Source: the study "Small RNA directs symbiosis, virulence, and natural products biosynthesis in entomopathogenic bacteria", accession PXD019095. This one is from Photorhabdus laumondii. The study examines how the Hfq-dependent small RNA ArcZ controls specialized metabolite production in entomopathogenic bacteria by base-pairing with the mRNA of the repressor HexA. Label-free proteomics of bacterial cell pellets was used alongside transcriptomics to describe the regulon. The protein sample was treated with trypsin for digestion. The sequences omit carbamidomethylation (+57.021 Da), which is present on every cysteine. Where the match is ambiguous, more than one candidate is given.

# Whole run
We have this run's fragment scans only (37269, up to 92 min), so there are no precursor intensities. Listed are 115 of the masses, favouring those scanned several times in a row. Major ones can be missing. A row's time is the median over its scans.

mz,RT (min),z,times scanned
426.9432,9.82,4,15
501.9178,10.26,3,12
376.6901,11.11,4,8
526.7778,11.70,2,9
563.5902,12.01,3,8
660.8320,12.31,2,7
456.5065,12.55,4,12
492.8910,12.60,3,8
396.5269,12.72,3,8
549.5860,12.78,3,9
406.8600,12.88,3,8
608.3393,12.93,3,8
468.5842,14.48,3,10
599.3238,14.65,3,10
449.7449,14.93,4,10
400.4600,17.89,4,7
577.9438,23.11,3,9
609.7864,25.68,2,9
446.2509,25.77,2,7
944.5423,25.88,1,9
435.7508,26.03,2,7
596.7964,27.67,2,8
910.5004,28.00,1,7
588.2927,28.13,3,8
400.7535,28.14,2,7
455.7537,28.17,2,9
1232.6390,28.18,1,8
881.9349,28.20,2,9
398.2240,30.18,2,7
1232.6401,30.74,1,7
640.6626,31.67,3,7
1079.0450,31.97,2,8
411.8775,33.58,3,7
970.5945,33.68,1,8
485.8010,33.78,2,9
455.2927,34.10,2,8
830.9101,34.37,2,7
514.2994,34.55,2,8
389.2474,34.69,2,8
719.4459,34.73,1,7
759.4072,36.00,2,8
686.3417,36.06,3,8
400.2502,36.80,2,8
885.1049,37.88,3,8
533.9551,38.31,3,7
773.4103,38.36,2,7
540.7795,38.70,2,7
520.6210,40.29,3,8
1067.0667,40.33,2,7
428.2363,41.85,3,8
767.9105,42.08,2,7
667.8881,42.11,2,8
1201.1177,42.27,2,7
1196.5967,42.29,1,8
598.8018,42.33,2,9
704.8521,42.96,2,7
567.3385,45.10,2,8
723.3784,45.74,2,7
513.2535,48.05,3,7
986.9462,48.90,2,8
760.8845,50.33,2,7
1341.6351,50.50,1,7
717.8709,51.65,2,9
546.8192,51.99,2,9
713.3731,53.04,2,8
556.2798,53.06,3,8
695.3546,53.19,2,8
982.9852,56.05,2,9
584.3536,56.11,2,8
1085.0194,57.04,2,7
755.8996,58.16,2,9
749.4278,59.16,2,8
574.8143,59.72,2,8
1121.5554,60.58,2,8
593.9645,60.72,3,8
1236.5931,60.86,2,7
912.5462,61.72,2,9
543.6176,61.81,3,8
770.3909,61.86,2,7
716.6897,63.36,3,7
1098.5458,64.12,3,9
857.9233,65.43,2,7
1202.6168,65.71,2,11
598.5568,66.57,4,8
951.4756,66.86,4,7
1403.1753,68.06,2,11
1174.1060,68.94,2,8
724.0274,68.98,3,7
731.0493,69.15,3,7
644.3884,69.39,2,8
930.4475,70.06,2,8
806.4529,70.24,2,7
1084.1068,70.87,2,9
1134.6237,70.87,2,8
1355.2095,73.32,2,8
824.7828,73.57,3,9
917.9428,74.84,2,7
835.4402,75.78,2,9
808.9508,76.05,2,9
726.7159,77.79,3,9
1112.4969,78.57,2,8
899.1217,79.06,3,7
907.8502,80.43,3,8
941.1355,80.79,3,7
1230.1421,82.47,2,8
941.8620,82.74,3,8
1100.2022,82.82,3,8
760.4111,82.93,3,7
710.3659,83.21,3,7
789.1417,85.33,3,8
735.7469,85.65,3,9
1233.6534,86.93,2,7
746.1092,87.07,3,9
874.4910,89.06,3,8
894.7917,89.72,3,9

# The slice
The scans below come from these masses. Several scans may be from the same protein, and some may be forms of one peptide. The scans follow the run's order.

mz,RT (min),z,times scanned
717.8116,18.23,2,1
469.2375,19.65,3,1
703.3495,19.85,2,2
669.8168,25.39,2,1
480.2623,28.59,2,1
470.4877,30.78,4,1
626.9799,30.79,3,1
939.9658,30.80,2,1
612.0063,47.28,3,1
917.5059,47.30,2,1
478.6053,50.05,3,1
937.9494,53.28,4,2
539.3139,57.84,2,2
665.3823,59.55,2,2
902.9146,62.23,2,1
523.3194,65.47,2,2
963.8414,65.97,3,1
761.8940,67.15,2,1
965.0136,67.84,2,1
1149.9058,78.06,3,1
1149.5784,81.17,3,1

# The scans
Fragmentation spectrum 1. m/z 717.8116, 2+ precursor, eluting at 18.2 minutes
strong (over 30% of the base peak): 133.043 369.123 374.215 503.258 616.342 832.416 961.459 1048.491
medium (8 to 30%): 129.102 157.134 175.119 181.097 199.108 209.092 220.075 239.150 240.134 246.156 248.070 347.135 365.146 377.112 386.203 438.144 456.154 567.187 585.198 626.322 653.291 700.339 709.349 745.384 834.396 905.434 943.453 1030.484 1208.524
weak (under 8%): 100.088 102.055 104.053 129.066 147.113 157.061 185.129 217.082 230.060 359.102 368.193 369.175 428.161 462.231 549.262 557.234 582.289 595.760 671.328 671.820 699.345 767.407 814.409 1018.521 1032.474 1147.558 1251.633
Assignment: EPCSESELEQAR 99%
Annotated peaks: 102.055 [a1] | 133.043 [imm(C(cam))] | 175.119 [y1] | 199.108 [a2] | 209.092 [b2-H2O] | 217.082 [int SE] | 220.075 [int CS-CO] | 230.060 [int CS-H2O] | 246.156 [y2] | 248.070 [int CS] | 359.102 [int CSE-H2O] | 369.123 [b3-H2O] | 374.215 [y3] | 377.112 [int CSE] | 456.154 [b4-H2O] | 503.258 [y4] | 585.198 [b5-H2O] | 595.760 [y10-H2O(2+)] | 616.342 [y5] | 653.291 [y11(2+)] | 745.384 [y6] | 814.409 [y7-H2O] | 832.416 [y7] | 943.453 [y8-H2O] | 961.459 [y8] | 1030.484 [y9-H2O] | 1048.491 [y9] | 1208.524 [y10]

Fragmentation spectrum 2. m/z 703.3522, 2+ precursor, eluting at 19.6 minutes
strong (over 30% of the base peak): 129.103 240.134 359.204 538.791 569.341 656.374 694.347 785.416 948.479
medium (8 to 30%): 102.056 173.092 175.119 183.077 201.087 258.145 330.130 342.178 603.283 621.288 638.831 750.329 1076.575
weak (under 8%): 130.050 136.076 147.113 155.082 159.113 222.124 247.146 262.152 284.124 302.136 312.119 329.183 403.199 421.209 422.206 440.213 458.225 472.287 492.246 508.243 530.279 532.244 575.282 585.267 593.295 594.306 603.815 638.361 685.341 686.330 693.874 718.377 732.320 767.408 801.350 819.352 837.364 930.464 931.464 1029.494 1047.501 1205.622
Assignment: EAEKYESPIPSR 99%
Annotated peaks: 102.056 [a1] | 136.076 [imm(Y)] | 173.092 [a2] | 175.119 [y1] | 183.077 [b2-H2O] | 201.087 [b2] | 240.134 [int EK-H2O] | 258.145 [int EK] | 262.152 [y2] | 302.136 [a3] | 312.119 [b3-H2O] | 329.183 [int AEK] | 330.130 [b3] | 342.178 [y3-NH3] | 359.204 [y3] | 403.199 [int EKY-H2O] | 421.209 [int EKY] | 422.206 [int EKY iso1] | 440.213 [b4-H2O] | 458.225 [b4] | 472.287 [y4] | 492.246 [int AEKY] | 508.243 [int KYES] | 530.279 [y9-NH3(2+)] | 538.791 [y9(2+)] | 569.341 [y5] | 593.295 [a5] | 594.306 [y10-H2O(2+)] | 603.283 [b5-H2O] | 621.288 [b5] | 638.361 [y6-H2O] | 638.831 [y11(2+)] | 656.374 [y6] | 694.347 [prec-H2O(2+)] | 732.320 [b6-H2O] | 750.329 [b6] | 767.408 [y7-H2O] | 785.416 [y7] | 819.352 [b7-H2O] | 837.364 [b7] | 930.464 [y8-H2O] | 931.464 [y8-H2O iso1] | 948.479 [y8] | 1029.494 [b9-H2O] | 1047.501 [b9] | 1076.575 [y9] | 1205.622 [y10]

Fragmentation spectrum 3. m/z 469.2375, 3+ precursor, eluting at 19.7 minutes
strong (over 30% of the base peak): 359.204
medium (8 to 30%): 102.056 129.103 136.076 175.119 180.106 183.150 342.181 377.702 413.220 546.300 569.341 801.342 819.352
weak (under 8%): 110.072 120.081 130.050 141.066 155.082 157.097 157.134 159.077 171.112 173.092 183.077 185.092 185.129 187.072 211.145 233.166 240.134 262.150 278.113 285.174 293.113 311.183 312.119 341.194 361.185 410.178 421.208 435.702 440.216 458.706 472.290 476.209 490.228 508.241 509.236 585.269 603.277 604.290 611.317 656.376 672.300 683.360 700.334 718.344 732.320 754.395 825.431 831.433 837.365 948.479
Same neutral mass as scan 2, at another charge and at about the same time. Shared peaks include that scan's b7, y1, y2, y3, y4, y5, y6 and y8.
Assignment: EAEKYESPIPSR 99%
Annotated peaks: 102.056 [a1] | 136.076 [imm(Y)] | 157.097 [int SP-CO] | 173.092 [a2] | 175.119 [y1] | 180.106 [y3(2+)] | 183.077 [b2-H2O] | 183.150 [int PI-CO] | 185.092 [int SP] | 211.145 [int PI] | 262.150 [y2] | 285.174 [y5(2+)] | 293.113 [int YE] | 312.119 [b3-H2O] | 341.194 [y3-H2O] | 342.181 [y3-NH3] | 359.204 [y3] | 410.178 [b7-H2O(2+)] | 421.208 [int EKY] | 440.216 [b4-H2O] | 458.706 [b8-H2O(2+)] | 472.290 [y4] | 508.241 [int KYES] | 569.341 [y5] | 603.277 [b5-H2O] | 604.290 [b5-H2O iso1] | 656.376 [y6] | 732.320 [b6-H2O] | 819.352 [b7-H2O] | 837.365 [b7] | 948.479 [y8]

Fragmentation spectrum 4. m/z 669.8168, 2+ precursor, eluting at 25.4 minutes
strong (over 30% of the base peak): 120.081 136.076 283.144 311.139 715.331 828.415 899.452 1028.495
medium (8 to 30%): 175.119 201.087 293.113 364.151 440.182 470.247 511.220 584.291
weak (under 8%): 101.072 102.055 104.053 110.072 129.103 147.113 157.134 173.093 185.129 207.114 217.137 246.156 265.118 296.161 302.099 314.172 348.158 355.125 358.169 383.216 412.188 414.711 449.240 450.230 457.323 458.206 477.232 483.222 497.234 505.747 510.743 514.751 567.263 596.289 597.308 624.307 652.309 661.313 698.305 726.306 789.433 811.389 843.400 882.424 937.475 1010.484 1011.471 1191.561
Assignment: FYEAIMNSHAR 99%
Annotated peaks: 102.055 [imm(E)] | 104.053 [imm(M)] | 110.072 [imm(H)] | 120.081 [imm(F)] | 136.076 [imm(Y)] | 157.134 [int AI-CO] | 173.093 [int EA-CO] | 175.119 [y1] | 185.129 [int AI] | 201.087 [int EA] | 246.156 [y2] | 265.118 [int YE-CO] | 283.144 [a2] | 293.113 [int YE] | 296.161 [int EAI-H2O] | 311.139 [b2] | 314.172 [int EAI] | 358.169 [y6(2+)] | 364.151 [int YEA] | 383.216 [y3] | 412.188 [a3] | 414.711 [y7(2+)] | 440.182 [b3] | 450.230 [y8(2+)] | 470.247 [y4] | 477.232 [int YEAI] | 483.222 [a4] | 505.747 [y9-H2O(2+)] | 511.220 [b4] | 514.751 [y9(2+)] | 567.263 [y5-NH3] | 584.291 [y5] | 596.289 [y10(2+)] | 624.307 [b5] | 698.305 [y6-NH3] | 715.331 [y6] | 811.389 [y7-NH3] | 828.415 [y7] | 882.424 [y8-NH3] | 899.452 [y8] | 1010.484 [y9-H2O] | 1011.471 [y9-NH3] | 1028.495 [y9] | 1191.561 [y10]

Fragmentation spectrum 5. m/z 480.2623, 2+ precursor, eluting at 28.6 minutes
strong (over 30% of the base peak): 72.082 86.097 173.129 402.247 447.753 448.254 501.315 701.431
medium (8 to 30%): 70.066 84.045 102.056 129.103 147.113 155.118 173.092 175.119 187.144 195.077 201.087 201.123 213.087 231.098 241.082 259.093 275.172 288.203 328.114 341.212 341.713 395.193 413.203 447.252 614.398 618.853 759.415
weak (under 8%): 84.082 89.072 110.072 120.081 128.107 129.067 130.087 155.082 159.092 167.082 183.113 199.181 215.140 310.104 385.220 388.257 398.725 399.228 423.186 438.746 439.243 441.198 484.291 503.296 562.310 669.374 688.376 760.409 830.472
Assignment: EESIVNLR 99%
Annotated peaks: 72.082 [imm(V)] | 84.045 [imm(E-H2O)] | 86.097 [imm(L/I)] | 102.056 [a1] | 173.129 [int SI-CO] | 175.119 [y1] | 183.113 [int SI-H2O] | 201.123 [int SI] | 231.098 [a2] | 241.082 [b2-H2O] | 259.093 [b2] | 288.203 [y2] | 328.114 [b3-H2O] | 385.220 [y3-NH3] | 402.247 [y3] | 441.198 [b4-H2O] | 484.291 [y4-NH3] | 501.315 [y4] | 614.398 [y5] | 701.431 [y6] | 830.472 [y7]

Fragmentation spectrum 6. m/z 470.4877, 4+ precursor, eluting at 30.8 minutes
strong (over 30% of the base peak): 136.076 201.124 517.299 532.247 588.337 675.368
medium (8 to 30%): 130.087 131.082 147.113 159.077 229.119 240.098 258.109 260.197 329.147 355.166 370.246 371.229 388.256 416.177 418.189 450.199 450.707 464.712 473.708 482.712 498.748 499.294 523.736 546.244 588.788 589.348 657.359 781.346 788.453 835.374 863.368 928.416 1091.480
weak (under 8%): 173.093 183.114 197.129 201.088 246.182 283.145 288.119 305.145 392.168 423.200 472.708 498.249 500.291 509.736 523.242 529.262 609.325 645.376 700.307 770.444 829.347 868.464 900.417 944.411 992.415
Assignment: VEGHKDDFYLSAEQLK 99%
Annotated peaks: 130.087 [y1-NH3] | 131.082 [int SA-CO] | 136.076 [imm(Y)] | 147.113 [y1] | 159.077 [int SA] | 173.093 [int AE-CO] | 201.088 [int AE] | 201.124 [a2] | 229.119 [b2] | 240.098 [int EQ-H2O] | 258.109 [int EQ] | 260.197 [y2] | 288.119 [int SAE] | 329.147 [int AEQ] | 370.246 [y3-H2O] | 371.229 [y3-NH3] | 388.256 [y3] | 416.177 [int SAEQ] | 423.200 [b4] | 464.712 [b8(2+)] | 499.294 [y4-H2O] | 500.291 [y4-H2O iso1] | 517.299 [y4] | 546.244 [b9(2+)] | 588.337 [y5] | 589.348 [y5 iso1] | 657.359 [y6-H2O] | 675.368 [y6] | 770.444 [y7-H2O] | 781.346 [b7] | 788.453 [y7] | 900.417 [a8] | 928.416 [b8] | 1091.480 [b9]

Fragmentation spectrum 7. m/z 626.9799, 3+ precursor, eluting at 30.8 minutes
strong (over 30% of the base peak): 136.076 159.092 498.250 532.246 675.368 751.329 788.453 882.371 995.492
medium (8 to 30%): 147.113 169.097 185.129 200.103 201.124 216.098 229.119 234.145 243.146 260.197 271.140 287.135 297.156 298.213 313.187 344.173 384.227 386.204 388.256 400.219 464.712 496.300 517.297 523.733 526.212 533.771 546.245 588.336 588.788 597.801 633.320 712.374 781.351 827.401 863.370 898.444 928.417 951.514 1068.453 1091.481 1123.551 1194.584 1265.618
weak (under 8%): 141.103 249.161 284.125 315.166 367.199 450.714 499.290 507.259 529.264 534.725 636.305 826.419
The same neutral mass as scan 6, in a different charge state and at about the same time. Shared peaks include that scan's b9(2+), y1, y2, y3, y4, y5, y6 and y7.
Assignment: VEGHKDDFYLSAEQLK 99%
Annotated peaks: 136.076 [imm(Y)] | 147.113 [y1] | 201.124 [a2] | 229.119 [b2] | 260.197 [y2] | 388.256 [y3] | 464.712 [b8(2+)] | 499.290 [y4-H2O] | 517.297 [y4] | 546.245 [b9(2+)] | 588.336 [y5] | 675.368 [y6] | 781.351 [b7] | 788.453 [y7] | 928.417 [b8] | 951.514 [y8] | 1091.481 [b9]
Probable second peptide in the scan: VSQALIAAGAPADSEAHIR [z=3] - 315.166 [b3] | 386.204 [b4] | 496.300 [y4] | 712.374 [y6] | 827.401 [y7] | 898.444 [y8] | 995.492 [y9] | 1123.551 [y11] | 1194.584 [y12] | 1265.618 [y13]

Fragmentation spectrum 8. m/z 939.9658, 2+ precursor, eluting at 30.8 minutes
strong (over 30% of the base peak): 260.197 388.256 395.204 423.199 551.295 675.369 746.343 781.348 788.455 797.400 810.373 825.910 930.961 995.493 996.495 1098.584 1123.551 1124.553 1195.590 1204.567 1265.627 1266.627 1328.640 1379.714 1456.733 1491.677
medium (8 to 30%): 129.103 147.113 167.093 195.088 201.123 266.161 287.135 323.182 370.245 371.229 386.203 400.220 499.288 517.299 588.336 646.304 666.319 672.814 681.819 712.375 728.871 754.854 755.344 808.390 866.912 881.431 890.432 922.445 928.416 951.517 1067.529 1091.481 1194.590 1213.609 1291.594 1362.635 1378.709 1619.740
The same neutral mass as scan 7, at another charge and at about the same time. The peaks in common include scan 7's y1, y2, y3, y4, y5, y6, y7 and y8.
Assignment: VEGHKDDFYLSAEQLK 99%
Annotated peaks: 129.103 [y1-H2O] | 147.113 [y1] | 167.093 [int GH-CO] | 195.088 [int GH] | 201.123 [a2] | 260.197 [y2] | 266.161 [int HK] | 323.182 [int GHK] | 370.245 [y3-H2O] | 371.229 [y3-NH3] | 388.256 [y3] | 395.204 [a4] | 423.199 [b4] | 499.288 [y4-H2O] | 517.299 [y4] | 551.295 [b5] | 588.336 [y5] | 646.304 [b11(2+)] | 666.319 [b6] | 672.814 [b12-H2O(2+)] | 675.369 [y6] | 681.819 [b12(2+)] | 728.871 [y12(2+)] | 746.343 [b13(2+)] | 781.348 [b7] | 788.455 [y7] | 797.400 [y13(2+)] | 810.373 [b14(2+)] | 825.910 [y14(2+)] | 866.912 [b15(2+)] | 881.431 [y15-H2O(2+)] | 890.432 [y15(2+)] | 928.416 [b8] | 930.961 [prec-H2O(2+)] | 951.517 [y8] | 1091.481 [b9] | 1098.584 [y9] | 1204.567 [b10] | 1213.609 [y10] | 1291.594 [b11] | 1328.640 [y11] | 1362.635 [b12] | 1456.733 [y12] | 1491.677 [b13] | 1619.740 [b14]
Probable second peptide in the scan: VSQALIAAGAPADSEAHIR [z=2] - 386.203 [b4] | 712.375 [y6] | 995.493 [y9] | 1123.551 [y11] | 1194.590 [y12] | 1265.627 [y13] | 1378.709 [y14]

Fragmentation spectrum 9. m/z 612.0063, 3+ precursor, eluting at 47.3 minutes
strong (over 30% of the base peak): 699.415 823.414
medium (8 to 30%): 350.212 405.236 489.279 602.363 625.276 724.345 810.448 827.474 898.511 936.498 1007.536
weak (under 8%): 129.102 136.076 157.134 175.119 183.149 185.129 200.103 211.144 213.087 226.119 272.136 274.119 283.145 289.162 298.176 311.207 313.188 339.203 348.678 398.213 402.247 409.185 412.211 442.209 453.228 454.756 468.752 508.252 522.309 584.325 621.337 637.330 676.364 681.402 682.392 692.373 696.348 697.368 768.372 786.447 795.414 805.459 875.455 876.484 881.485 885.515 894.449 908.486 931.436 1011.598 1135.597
Assignment: MAIHGDVVLAQPLSLNR 99%
Annotated peaks: 157.134 [int AI-CO] | 175.119 [y1] | 183.149 [int PL-CO] | 185.129 [int AI] | 200.103 [int AQ] | 211.144 [int PL] | 226.119 [int QP] | 272.136 [y2-NH3] | 289.162 [y2] | 298.176 [int PLS] | 313.188 [int LAQ] | 339.203 [int QPL] | 350.212 [y6(2+)] | 402.247 [y3] | 405.236 [y7-H2O(2+)] | 409.185 [int HGDV] | 412.211 [b8(2+)] | 453.228 [b4] | 468.752 [b9(2+)] | 489.279 [y4] | 602.363 [y5] | 625.276 [b6] | 681.402 [y6-H2O] | 682.392 [y6-NH3] | 696.348 [a7] | 699.415 [y6] | 724.345 [b7] | 795.414 [a8] | 810.448 [y7-NH3] | 823.414 [b8] | 827.474 [y7] | 881.485 [y8-NH3] | 898.511 [y8] | 936.498 [b9] | 1007.536 [b10] | 1011.598 [y9] | 1135.597 [b11]
Probable second peptide in the scan: GSFYMDLYAR [z=2] - 522.309 [y4] | 637.330 [y5] | 768.372 [y6] | 931.436 [y7]

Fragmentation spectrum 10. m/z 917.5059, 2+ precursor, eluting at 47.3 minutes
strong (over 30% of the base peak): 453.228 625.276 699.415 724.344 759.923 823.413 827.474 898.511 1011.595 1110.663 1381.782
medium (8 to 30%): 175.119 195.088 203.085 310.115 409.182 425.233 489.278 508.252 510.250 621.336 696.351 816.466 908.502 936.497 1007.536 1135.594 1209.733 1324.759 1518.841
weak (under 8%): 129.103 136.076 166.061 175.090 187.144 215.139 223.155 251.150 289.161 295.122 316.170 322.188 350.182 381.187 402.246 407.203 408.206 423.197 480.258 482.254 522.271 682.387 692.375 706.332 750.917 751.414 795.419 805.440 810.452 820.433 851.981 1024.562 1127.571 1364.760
The same neutral mass as scan 9, at another charge and at about the same time. The peaks in common include scan 9's y1, y2, y3, y4, y6, y7, y8 and y9.
Assignment: MAIHGDVVLAQPLSLNR 99%
Annotated peaks: 175.090 [a2] | 175.119 [y1] | 195.088 [int HG] | 203.085 [b2] | 223.155 [int IH-CO] | 251.150 [int IH] | 289.161 [y2] | 310.115 [int HGD] | 316.170 [b3] | 322.188 [int AIH] | 402.246 [y3] | 409.182 [int HGDV] | 423.197 [int IHGD] | 425.233 [a4] | 453.228 [b4] | 482.254 [a5] | 489.278 [y4] | 510.250 [b5] | 625.276 [b6] | 682.387 [y6-NH3] | 696.351 [a7] | 699.415 [y6] | 706.332 [b7-H2O] | 724.344 [b7] | 750.917 [y14-H2O(2+)] | 751.414 [y14-NH3(2+)] | 759.923 [y14(2+)] | 795.419 [a8] | 810.452 [y7-NH3] | 816.466 [y15(2+)] | 823.413 [b8] | 827.474 [y7] | 851.981 [y16(2+)] | 898.511 [y8] | 908.502 [prec-H2O(2+)] | 936.497 [b9] | 1007.536 [b10] | 1011.595 [y9] | 1110.663 [y10] | 1135.594 [b11] | 1209.733 [y11] | 1324.759 [y12] | 1364.760 [y13-NH3] | 1381.782 [y13] | 1518.841 [y14]

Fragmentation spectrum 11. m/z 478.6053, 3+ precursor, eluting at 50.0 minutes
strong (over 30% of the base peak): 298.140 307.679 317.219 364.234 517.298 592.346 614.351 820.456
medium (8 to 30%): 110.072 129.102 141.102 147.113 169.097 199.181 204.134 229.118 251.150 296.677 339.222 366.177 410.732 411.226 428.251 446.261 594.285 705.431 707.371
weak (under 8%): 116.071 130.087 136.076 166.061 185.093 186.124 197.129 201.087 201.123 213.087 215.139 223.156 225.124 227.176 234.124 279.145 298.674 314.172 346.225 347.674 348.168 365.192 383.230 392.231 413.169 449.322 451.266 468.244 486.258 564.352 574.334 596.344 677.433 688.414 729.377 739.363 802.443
Assignment: IIHLDIDPAELGK 99%
Annotated peaks: 110.072 [imm(H)] | 129.102 [y1-H2O] | 130.087 [y1-NH3] | 141.102 [int PA-CO] | 147.113 [y1] | 169.097 [int PA] | 185.093 [int DP-CO] | 186.124 [y2-H2O] | 199.181 [a2] | 201.087 [int AE] | 201.123 [int LD-CO] | 204.134 [y2] | 213.087 [int DP] | 223.156 [int IH-CO] | 227.176 [b2] | 229.118 [int LD] | 251.150 [int IH] | 296.677 [b5(2+)] | 298.140 [int PAE] | 298.674 [y6-H2O(2+)] | 307.679 [y6(2+)] | 314.172 [int AEL] | 317.219 [y3] | 346.225 [b3-H2O] | 364.234 [b3] | 365.192 [y7(2+)] | 366.177 [int HLD] | 410.732 [b7(2+)] | 411.226 [int PAEL] | 413.169 [int DPAE] | 428.251 [y4-H2O] | 446.261 [y4] | 468.244 [int PAELG] | 517.298 [y5] | 564.352 [a5] | 574.334 [b5-H2O] | 592.346 [b5] | 596.344 [y6-H2O] | 614.351 [y6] | 677.433 [a6] | 705.431 [b6] | 729.377 [y7] | 802.443 [b7-H2O] | 820.456 [b7]

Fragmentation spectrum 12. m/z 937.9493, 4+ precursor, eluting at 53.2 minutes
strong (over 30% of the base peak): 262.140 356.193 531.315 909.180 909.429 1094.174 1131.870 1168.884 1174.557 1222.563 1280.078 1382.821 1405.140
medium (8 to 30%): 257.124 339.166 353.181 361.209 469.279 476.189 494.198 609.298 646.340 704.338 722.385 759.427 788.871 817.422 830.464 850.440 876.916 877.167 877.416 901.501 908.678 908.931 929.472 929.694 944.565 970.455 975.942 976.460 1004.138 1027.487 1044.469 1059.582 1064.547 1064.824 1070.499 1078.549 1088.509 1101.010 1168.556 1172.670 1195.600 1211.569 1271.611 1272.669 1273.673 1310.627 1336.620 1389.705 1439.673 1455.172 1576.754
Assignment: not identified

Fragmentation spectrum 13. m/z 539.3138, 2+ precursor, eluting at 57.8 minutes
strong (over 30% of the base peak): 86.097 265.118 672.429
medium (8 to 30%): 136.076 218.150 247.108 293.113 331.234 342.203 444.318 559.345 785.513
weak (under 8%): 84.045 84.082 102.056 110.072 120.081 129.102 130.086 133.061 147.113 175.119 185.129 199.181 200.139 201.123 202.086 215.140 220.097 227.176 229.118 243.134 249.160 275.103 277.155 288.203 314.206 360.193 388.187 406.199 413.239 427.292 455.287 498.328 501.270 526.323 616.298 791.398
Assignment: EYILDIIAK 99%
Annotated peaks: 84.045 [imm(E-H2O)] | 84.082 [imm(K-NH3)] | 86.097 [imm(L/I)] | 102.056 [a1] | 129.102 [y1-H2O] | 130.086 [y1-NH3] | 136.076 [imm(Y)] | 147.113 [y1] | 185.129 [int IA] | 199.181 [int IL-CO] | 200.139 [y2-H2O] | 201.123 [y2-NH3] | 218.150 [y2] | 227.176 [int IL] | 229.118 [int LD] | 249.160 [int YI-CO] | 265.118 [a2] | 275.103 [b2-H2O] | 277.155 [int YI] | 293.113 [b2] | 314.206 [y3-NH3] | 331.234 [y3] | 342.203 [int ILD] | 388.187 [b3-H2O] | 406.199 [b3] | 413.239 [int DIIA] | 427.292 [y4-NH3] | 444.318 [y4] | 455.287 [int ILDI] | 501.270 [b4-H2O] | 559.345 [y5] | 616.298 [b5-H2O] | 672.429 [y6] | 785.513 [y7]

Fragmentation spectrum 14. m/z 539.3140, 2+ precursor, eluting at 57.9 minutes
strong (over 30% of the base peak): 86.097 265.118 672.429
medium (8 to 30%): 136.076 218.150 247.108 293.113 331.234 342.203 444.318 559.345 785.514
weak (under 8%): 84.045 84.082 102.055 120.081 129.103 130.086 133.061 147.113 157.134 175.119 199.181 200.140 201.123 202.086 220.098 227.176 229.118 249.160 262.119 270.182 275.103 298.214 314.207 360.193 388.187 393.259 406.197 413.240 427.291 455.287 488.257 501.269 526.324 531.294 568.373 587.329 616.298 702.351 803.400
The same precursor as scan 13 and at about the same time. The peaks in common include scan 13's b3, y1, y2, y3, y4, y5, y6 and y7.
Assignment: EYILDIIAK 99%
Annotated peaks: 84.045 [imm(E-H2O)] | 84.082 [imm(K-NH3)] | 86.097 [imm(L/I)] | 102.055 [a1] | 129.103 [y1-H2O] | 130.086 [y1-NH3] | 136.076 [imm(Y)] | 147.113 [y1] | 199.181 [int IL-CO] | 200.140 [y2-H2O] | 201.123 [y2-NH3] | 218.150 [y2] | 227.176 [int IL] | 229.118 [int LD] | 265.118 [a2] | 275.103 [b2-H2O] | 293.113 [b2] | 298.214 [int IIA] | 314.207 [y3-NH3] | 331.234 [y3] | 342.203 [int ILD] | 388.187 [b3-H2O] | 393.259 [y7(2+)] | 406.197 [b3] | 413.240 [int DIIA] | 427.291 [y4-NH3] | 444.318 [y4] | 455.287 [int ILDI] | 501.269 [b4-H2O] | 559.345 [y5] | 616.298 [b5-H2O] | 672.429 [y6] | 785.514 [y7]

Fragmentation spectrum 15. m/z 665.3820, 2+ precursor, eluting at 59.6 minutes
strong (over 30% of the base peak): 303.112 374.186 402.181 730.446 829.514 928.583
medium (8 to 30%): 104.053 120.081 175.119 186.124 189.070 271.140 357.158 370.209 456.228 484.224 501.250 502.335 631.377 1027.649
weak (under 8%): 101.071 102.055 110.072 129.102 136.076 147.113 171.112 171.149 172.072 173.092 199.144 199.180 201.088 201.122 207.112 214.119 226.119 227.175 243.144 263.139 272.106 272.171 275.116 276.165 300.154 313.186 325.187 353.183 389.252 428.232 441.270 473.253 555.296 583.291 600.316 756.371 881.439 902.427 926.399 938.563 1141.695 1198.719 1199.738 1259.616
Assignment: MGNVVVVELITR 99%
Annotated peaks: 102.055 [imm(E)] | 104.053 [imm(M)] | 171.149 [int VV-CO] | 172.072 [int GN] | 175.119 [y1] | 186.124 [int NV-CO] | 189.070 [b2] | 199.144 [int VV] | 199.180 [int LI-CO] | 214.119 [int NV] | 227.175 [int LI] | 271.140 [int GNV] | 275.116 [a3] | 276.165 [y2] | 303.112 [b3] | 313.186 [int NVV] | 370.209 [int GNVV] | 374.186 [a4] | 389.252 [y3] | 402.181 [b4] | 441.270 [int VVEL] | 473.253 [a5] | 484.224 [b5-NH3] | 501.250 [b5] | 502.335 [y4] | 583.291 [b6-NH3] | 600.316 [b6] | 631.377 [y5] | 730.446 [y6] | 829.514 [y7] | 928.583 [y8] | 1027.649 [y9] | 1141.695 [y10] | 1198.719 [y11] | 1199.738 [y11 iso1]

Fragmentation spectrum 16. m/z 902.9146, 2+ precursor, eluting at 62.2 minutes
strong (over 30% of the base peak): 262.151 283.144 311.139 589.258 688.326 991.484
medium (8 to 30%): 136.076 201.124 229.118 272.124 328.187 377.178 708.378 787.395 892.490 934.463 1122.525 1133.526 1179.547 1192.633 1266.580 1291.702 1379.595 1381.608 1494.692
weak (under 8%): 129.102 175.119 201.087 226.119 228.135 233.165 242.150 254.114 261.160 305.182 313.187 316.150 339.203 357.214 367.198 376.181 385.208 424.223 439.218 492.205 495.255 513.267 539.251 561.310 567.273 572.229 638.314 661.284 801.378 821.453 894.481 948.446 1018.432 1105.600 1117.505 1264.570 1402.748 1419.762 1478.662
Assignment: YFLDSGMGFVVPDDSR 99%
Annotated peaks: 136.076 [imm(Y)] | 175.119 [y1] | 201.124 [int LD-CO] | 229.118 [int LD] | 233.165 [int FL-CO] | 261.160 [int FL] | 262.151 [y2] | 283.144 [a2] | 311.139 [b2] | 316.150 [int LDS] | 376.181 [int FLD] | 377.178 [y3] | 424.223 [b3] | 492.205 [y4] | 539.251 [b4] | 572.229 [y5-NH3] | 589.258 [y5] | 688.326 [y6] | 787.395 [y7] | 934.463 [y8] | 991.484 [y9] | 1018.432 [b9] | 1117.505 [b10] | 1122.525 [y10] | 1179.547 [y11] | 1266.580 [y12] | 1381.608 [y13] | 1494.692 [y14]
Probable second peptide in the scan: EAAIQVSNVAIFNAATGK [z=2] - 201.087 [b2] | 272.124 [b3] | 305.182 [y3] | 385.208 [b4] | 513.267 [b5] | 708.378 [y7] | 821.453 [y8] | 892.490 [y9] | 1105.600 [y11] | 1192.633 [y12] | 1291.702 [y13] | 1419.762 [y14]

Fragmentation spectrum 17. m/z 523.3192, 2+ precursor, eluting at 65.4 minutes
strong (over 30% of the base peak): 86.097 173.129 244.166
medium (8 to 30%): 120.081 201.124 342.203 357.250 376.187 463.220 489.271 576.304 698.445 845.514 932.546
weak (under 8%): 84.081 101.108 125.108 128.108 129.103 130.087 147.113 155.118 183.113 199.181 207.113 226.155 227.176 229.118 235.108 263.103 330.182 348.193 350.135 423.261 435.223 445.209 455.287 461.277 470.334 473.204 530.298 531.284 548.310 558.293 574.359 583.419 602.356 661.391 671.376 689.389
Assignment: LSFDILIPK 99%
Annotated peaks: 84.081 [imm(K-NH3)] | 86.097 [imm(L/I)] | 101.108 [imm(K)] | 120.081 [imm(F)] | 129.103 [y1-H2O] | 130.087 [y1-NH3] | 147.113 [y1] | 173.129 [a2] | 183.113 [b2-H2O] | 199.181 [int IL-CO] | 201.124 [b2] | 207.113 [int SF-CO] | 226.155 [y2-H2O] | 227.176 [int IL] | 229.118 [int DI] | 235.108 [int SF] | 244.166 [y2] | 263.103 [int FD] | 330.182 [b3-H2O] | 342.203 [int DIL] | 348.193 [b3] | 350.135 [int SFD] | 357.250 [y3] | 376.187 [int FDI] | 423.261 [y7(2+)] | 435.223 [a4] | 445.209 [b4-H2O] | 455.287 [int DILI] | 463.220 [b4] | 470.334 [y4] | 489.271 [int FDIL] | 548.310 [a5] | 558.293 [b5-H2O] | 576.304 [b5] | 583.419 [y5] | 661.391 [a6] | 671.376 [b6-H2O] | 689.389 [b6] | 698.445 [y6] | 845.514 [y7] | 932.546 [y8]

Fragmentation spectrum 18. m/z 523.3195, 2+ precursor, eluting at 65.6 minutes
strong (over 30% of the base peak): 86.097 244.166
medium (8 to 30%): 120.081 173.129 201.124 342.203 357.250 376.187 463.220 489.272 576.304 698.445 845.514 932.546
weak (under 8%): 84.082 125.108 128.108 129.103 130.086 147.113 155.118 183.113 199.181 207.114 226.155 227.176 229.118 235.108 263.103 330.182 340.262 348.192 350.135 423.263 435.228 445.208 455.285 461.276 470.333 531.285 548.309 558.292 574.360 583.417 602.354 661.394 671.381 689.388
The same precursor as scan 17 and at about the same time. The peaks in common include that scan's y2, y3, y4, y5, y6, y7, y7(2+) and y8.
Assignment: LSFDILIPK 99%
Annotated peaks: 84.082 [imm(K-NH3)] | 86.097 [imm(L/I)] | 120.081 [imm(F)] | 129.103 [y1-H2O] | 130.086 [y1-NH3] | 147.113 [y1] | 173.129 [a2] | 183.113 [b2-H2O] | 199.181 [int IL-CO] | 201.124 [b2] | 207.114 [int SF-CO] | 226.155 [y2-H2O] | 227.176 [int IL] | 229.118 [int DI] | 235.108 [int SF] | 244.166 [y2] | 263.103 [int FD] | 330.182 [b3-H2O] | 340.262 [int ILI] | 342.203 [int DIL] | 348.192 [b3] | 350.135 [int SFD] | 357.250 [y3] | 376.187 [int FDI] | 423.263 [y7(2+)] | 435.228 [a4] | 445.208 [b4-H2O] | 455.285 [int DILI] | 463.220 [b4] | 470.333 [y4] | 489.272 [int FDIL] | 548.309 [a5] | 558.292 [b5-H2O] | 576.304 [b5] | 583.417 [y5] | 661.394 [a6] | 671.381 [b6-H2O] | 689.388 [b6] | 698.445 [y6] | 845.514 [y7] | 932.546 [y8]

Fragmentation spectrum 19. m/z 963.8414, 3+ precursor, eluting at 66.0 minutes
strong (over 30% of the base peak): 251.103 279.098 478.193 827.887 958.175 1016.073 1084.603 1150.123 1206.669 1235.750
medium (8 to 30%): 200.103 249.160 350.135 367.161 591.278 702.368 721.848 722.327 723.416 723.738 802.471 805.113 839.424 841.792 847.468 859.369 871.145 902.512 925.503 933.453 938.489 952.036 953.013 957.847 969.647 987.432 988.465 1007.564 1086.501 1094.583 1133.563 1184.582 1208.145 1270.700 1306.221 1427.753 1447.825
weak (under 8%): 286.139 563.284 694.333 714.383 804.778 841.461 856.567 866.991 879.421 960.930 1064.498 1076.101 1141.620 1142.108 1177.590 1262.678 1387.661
Assignment: DYAQLMHQVAERPDHELLQTLLLR 99%
Annotated peaks: 200.103 [int AQ] | 251.103 [a2] | 279.098 [b2] | 350.135 [b3] | 478.193 [b4] | 563.284 [a5] | 591.278 [b5] | 694.333 [a6] | 721.848 [b12(2+)] | 722.327 [b6] | 802.471 [y13(2+)] | 827.887 [b14(2+)] | 847.468 [y21(3+)] | 856.567 [y7] | 859.369 [b7] | 866.991 [y14(2+)] | 871.145 [y22(3+)] | 902.512 [y15(2+)] | 925.503 [y23(3+)] | 952.036 [y16(2+)] | 957.847 [prec-H2O(3+)] | 958.175 [prec-NH3(3+)] | 960.930 [b16(2+)] | 969.647 [y8] | 987.432 [b8] | 1007.564 [y17-NH3(2+)] | 1016.073 [y17(2+)] | 1076.101 [y18-NH3(2+)] | 1084.603 [y18(2+)] | 1086.501 [b9] | 1141.620 [y19-NH3(2+)] | 1142.108 [y19-NH3(2+) iso1] | 1150.123 [y19(2+)] | 1206.669 [y20(2+)] | 1235.750 [y10] | 1270.700 [y21(2+)] | 1306.221 [y22(2+)] | 1447.825 [y12]

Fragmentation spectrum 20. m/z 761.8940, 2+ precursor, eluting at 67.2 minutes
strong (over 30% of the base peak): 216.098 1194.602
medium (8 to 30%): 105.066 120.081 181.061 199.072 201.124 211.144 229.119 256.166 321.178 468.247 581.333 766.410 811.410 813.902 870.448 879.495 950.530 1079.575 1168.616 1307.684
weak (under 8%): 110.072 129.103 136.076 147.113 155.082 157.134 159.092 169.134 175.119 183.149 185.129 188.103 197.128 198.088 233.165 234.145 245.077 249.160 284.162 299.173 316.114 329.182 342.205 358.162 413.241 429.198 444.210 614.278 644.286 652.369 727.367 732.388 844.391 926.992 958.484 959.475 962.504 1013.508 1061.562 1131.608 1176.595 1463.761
Assignment: SQIDEALNALFSSK 99%
Annotated peaks: 120.081 [imm(F)] | 129.103 [y1-H2O] | 147.113 [y1] | 157.134 [int AL-CO] | 185.129 [int AL] | 188.103 [a2] | 198.088 [b2-H2O] | 199.072 [b2-NH3] | 201.124 [int ID-CO] | 216.098 [b2] | 229.119 [int ID] | 234.145 [y2] | 245.077 [int DE] | 299.173 [int ALN] | 316.114 [int DEA] | 321.178 [y3] | 329.182 [b3] | 358.162 [int IDE] | 429.198 [int IDEA] | 444.210 [b4] | 468.247 [y4] | 581.333 [y5] | 644.286 [b6] | 652.369 [y6] | 766.410 [y7] | 879.495 [y8] | 950.530 [y9] | 1061.562 [y10-H2O] | 1079.575 [y10] | 1176.595 [y11-H2O] | 1194.602 [y11] | 1307.684 [y12]
Probable second peptide in the scan: AAIVPLFPVYNYR [z=2] - 175.119 [y1] | 256.166 [b3] | 811.410 [y6] | 958.484 [y7] | 1168.616 [y9]

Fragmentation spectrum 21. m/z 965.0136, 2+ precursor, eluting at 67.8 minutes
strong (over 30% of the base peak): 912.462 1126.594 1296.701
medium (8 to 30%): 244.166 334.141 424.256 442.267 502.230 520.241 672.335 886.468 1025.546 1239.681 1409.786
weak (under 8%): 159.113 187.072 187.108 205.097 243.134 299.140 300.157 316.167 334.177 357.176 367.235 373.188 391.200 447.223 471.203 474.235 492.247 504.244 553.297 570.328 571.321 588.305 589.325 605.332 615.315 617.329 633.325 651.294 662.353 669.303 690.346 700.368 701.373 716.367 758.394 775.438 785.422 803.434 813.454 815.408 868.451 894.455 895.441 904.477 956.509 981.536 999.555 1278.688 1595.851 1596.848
Assignment: SVFGELGLTLPGGMQPTPK 99%
Annotated peaks: 159.113 [a2] | 187.072 [int GE] | 187.108 [b2] | 205.097 [int FG] | 243.134 [int EL] | 244.166 [y2] | 300.157 [int GEL] | 316.167 [b3-H2O] | 334.141 [int FGE] | 334.177 [b3] | 357.176 [int GELG] | 373.188 [b4-H2O] | 391.200 [b4] | 424.256 [y4-H2O] | 442.267 [y4] | 447.223 [int FGEL] | 471.203 [int PGGMQ] | 492.247 [a5] | 502.230 [b5-H2O] | 520.241 [b5] | 553.297 [y5-NH3] | 570.328 [y5] | 605.332 [a6] | 615.315 [b6-H2O] | 633.325 [b6] | 662.353 [a7] | 672.335 [b7-H2O] | 690.346 [b7] | 701.373 [y6] | 758.394 [y7] | 775.438 [a8] | 785.422 [b8-H2O] | 803.434 [b8] | 815.408 [y8] | 886.468 [b9-H2O] | 894.455 [y9-H2O] | 895.441 [y9-NH3] | 904.477 [b9] | 912.462 [y9] | 999.555 [b10-H2O] | 1025.546 [y10] | 1126.594 [y11] | 1239.681 [y12] | 1278.688 [y13-H2O] | 1296.701 [y13] | 1409.786 [y14] | 1595.851 [y16] | 1596.848 [y16 iso1]

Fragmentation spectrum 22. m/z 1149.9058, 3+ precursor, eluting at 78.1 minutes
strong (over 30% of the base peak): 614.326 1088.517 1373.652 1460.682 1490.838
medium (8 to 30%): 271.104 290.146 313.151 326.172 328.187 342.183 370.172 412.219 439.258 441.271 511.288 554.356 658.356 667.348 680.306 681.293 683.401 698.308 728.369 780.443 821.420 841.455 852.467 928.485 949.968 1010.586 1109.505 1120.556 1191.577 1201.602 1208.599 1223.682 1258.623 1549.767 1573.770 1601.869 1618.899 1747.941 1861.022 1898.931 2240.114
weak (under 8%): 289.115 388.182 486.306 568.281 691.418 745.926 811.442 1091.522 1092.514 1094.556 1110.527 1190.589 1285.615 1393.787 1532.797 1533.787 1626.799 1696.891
Assignment: SNSVYFPSQVVPMLPEVLSN(deam)GLCSLNPQVDR 99%
Annotated peaks: 271.104 [b3-H2O] | 289.115 [b3] | 290.146 [y2] | 313.151 [int PSQ] | 326.172 [int PEV] | 342.183 [int PML] | 370.172 [b4-H2O] | 388.182 [b4] | 412.219 [int PSQV] | 439.258 [int LPEV] | 511.288 [int PSQVV] | 568.281 [int PMLPE] | 614.326 [y5] | 667.348 [int PMLPEV] | 680.306 [b6-H2O] | 681.293 [b6-NH3] | 728.369 [y6] | 841.455 [y7] | 928.485 [y8] | 949.968 [y17(2+)] | 1088.517 [y9] | 1091.522 [b10-H2O] | 1092.514 [b10-H2O iso1] | 1120.556 [y20(2+)] | 1190.589 [b11-H2O] | 1191.577 [b11-NH3] | 1201.602 [y10] | 1208.599 [b11] | 1258.623 [y11] | 1373.652 [y12] | 1460.682 [y13] | 1549.767 [b14] | 1573.770 [y14] | 1898.931 [y17] | 2240.114 [y20]

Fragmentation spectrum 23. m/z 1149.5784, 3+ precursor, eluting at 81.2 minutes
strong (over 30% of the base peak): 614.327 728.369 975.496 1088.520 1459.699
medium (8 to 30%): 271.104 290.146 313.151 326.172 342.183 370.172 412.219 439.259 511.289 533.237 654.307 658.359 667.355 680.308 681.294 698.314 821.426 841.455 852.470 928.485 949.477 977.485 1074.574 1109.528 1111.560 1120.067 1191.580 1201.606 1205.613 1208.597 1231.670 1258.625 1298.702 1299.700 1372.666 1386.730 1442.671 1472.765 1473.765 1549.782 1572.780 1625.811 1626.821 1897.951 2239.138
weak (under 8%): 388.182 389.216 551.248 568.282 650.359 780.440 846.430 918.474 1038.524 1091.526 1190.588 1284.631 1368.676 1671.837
Against scan 22, this peptide measures about 0.98 Da lighter. Recurring here: scan 22's y2, y5, y6, y7, y8, y9, y10 and y11. Moved by the same mass, divided by the ion's charge: scan 22's y12 to 1372.666, y13 to 1459.699, y14 to 1572.780, y17 to 1897.951, y17(2+) to 949.477.
Assignment: SNSVYFPSQVVPMLPEVLSNGLCSLNPQVDR 99%
Annotated peaks: 271.104 [b3-H2O] | 290.146 [y2] | 313.151 [int PSQ] | 326.172 [int PEV] | 342.183 [int PML] | 370.172 [b4-H2O] | 388.182 [b4] | 389.216 [y3] | 412.219 [int PSQV] | 439.259 [int LPEV] | 511.289 [int PSQVV] | 533.237 [b5-H2O] | 551.248 [b5] | 568.282 [int PMLPE] | 614.327 [y5] | 667.355 [int PMLPEV] | 680.308 [b6-H2O] | 681.294 [b6-NH3] | 698.314 [b6] | 728.369 [y6] | 841.455 [y7] | 928.485 [y8] | 949.477 [y17(2+)] | 1088.520 [y9] | 1091.526 [b10-H2O] | 1109.528 [b10] | 1111.560 [y20-NH3(2+)] | 1120.067 [y20(2+)] | 1190.588 [b11-H2O] | 1191.580 [b11-NH3] | 1201.606 [y10] | 1208.597 [b11] | 1258.625 [y11] | 1372.666 [y12] | 1442.671 [y13-NH3] | 1459.699 [y13] | 1549.782 [b14] | 1572.780 [y14] | 1671.837 [y15] | 1897.951 [y17] | 2239.138 [y20]

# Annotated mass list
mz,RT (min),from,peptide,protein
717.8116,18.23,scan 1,EPCSESELEQAR,Acetolactate synthase (A0A6L9JN64)
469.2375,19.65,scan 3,EAEKYESPIPSR,rnr
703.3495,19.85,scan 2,EAEKYESPIPSR,rnr
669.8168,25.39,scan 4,FYEAIMNSHAR,rnr
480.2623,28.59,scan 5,EESIVNLR,rnr
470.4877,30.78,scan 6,VEGHKDDFYLSAEQLK,rnr
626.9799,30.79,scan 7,VEGHKDDFYLSAEQLK,rnr
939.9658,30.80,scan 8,VEGHKDDFYLSAEQLK,rnr
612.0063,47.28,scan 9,MAIHGDVVLAQPLSLNR,rnr
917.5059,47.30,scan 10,MAIHGDVVLAQPLSLNR,rnr
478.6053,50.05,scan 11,IIHLDIDPAELGK,Acetolactate synthase (A0A6L9JN64)
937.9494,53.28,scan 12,unlabelled,-
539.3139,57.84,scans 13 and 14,EYILDIIAK,rnr
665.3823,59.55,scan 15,MGNVVVVELITR,rnr
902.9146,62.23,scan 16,YFLDSGMGFVVPDDSR,rnr
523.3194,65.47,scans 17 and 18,LSFDILIPK,rnr
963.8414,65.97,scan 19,DYAQLMHQVAERPDHELLQTLLLR,rnr
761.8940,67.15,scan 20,SQIDEALNALFSSK,Acetolactate synthase (A0A6L9JN64)
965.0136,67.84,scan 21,SVFGELGLTLPGGMQPTPK,rnr
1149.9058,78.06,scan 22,SNSVYFPSQVVPMLPEVLSN(deam)GLCSLNPQVDR,rnr
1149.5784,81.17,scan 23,SNSVYFPSQVVPMLPEVLSNGLCSLNPQVDR,rnr

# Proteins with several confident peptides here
- Scans 1, 11 and 20: 3 peptides of Acetolactate synthase (GPY51_10075, A0A6L9JN64). These scans cover residues 179-190, 290-302 and 502-515 of its 548 residues.
- Scans 2, 3, 4, 5, 6, 7, 8, 9, 10, 13, 14, 15, 16, 17, 18, 19, 21, 22 and 23: 12 peptides of Ribonuclease R (rnr, A0A6L9JSF0). These scans cover residues 10-30, 101-133, 156-180, 188-199, 320-350, 370-380 and 491-541 of its 813 residues.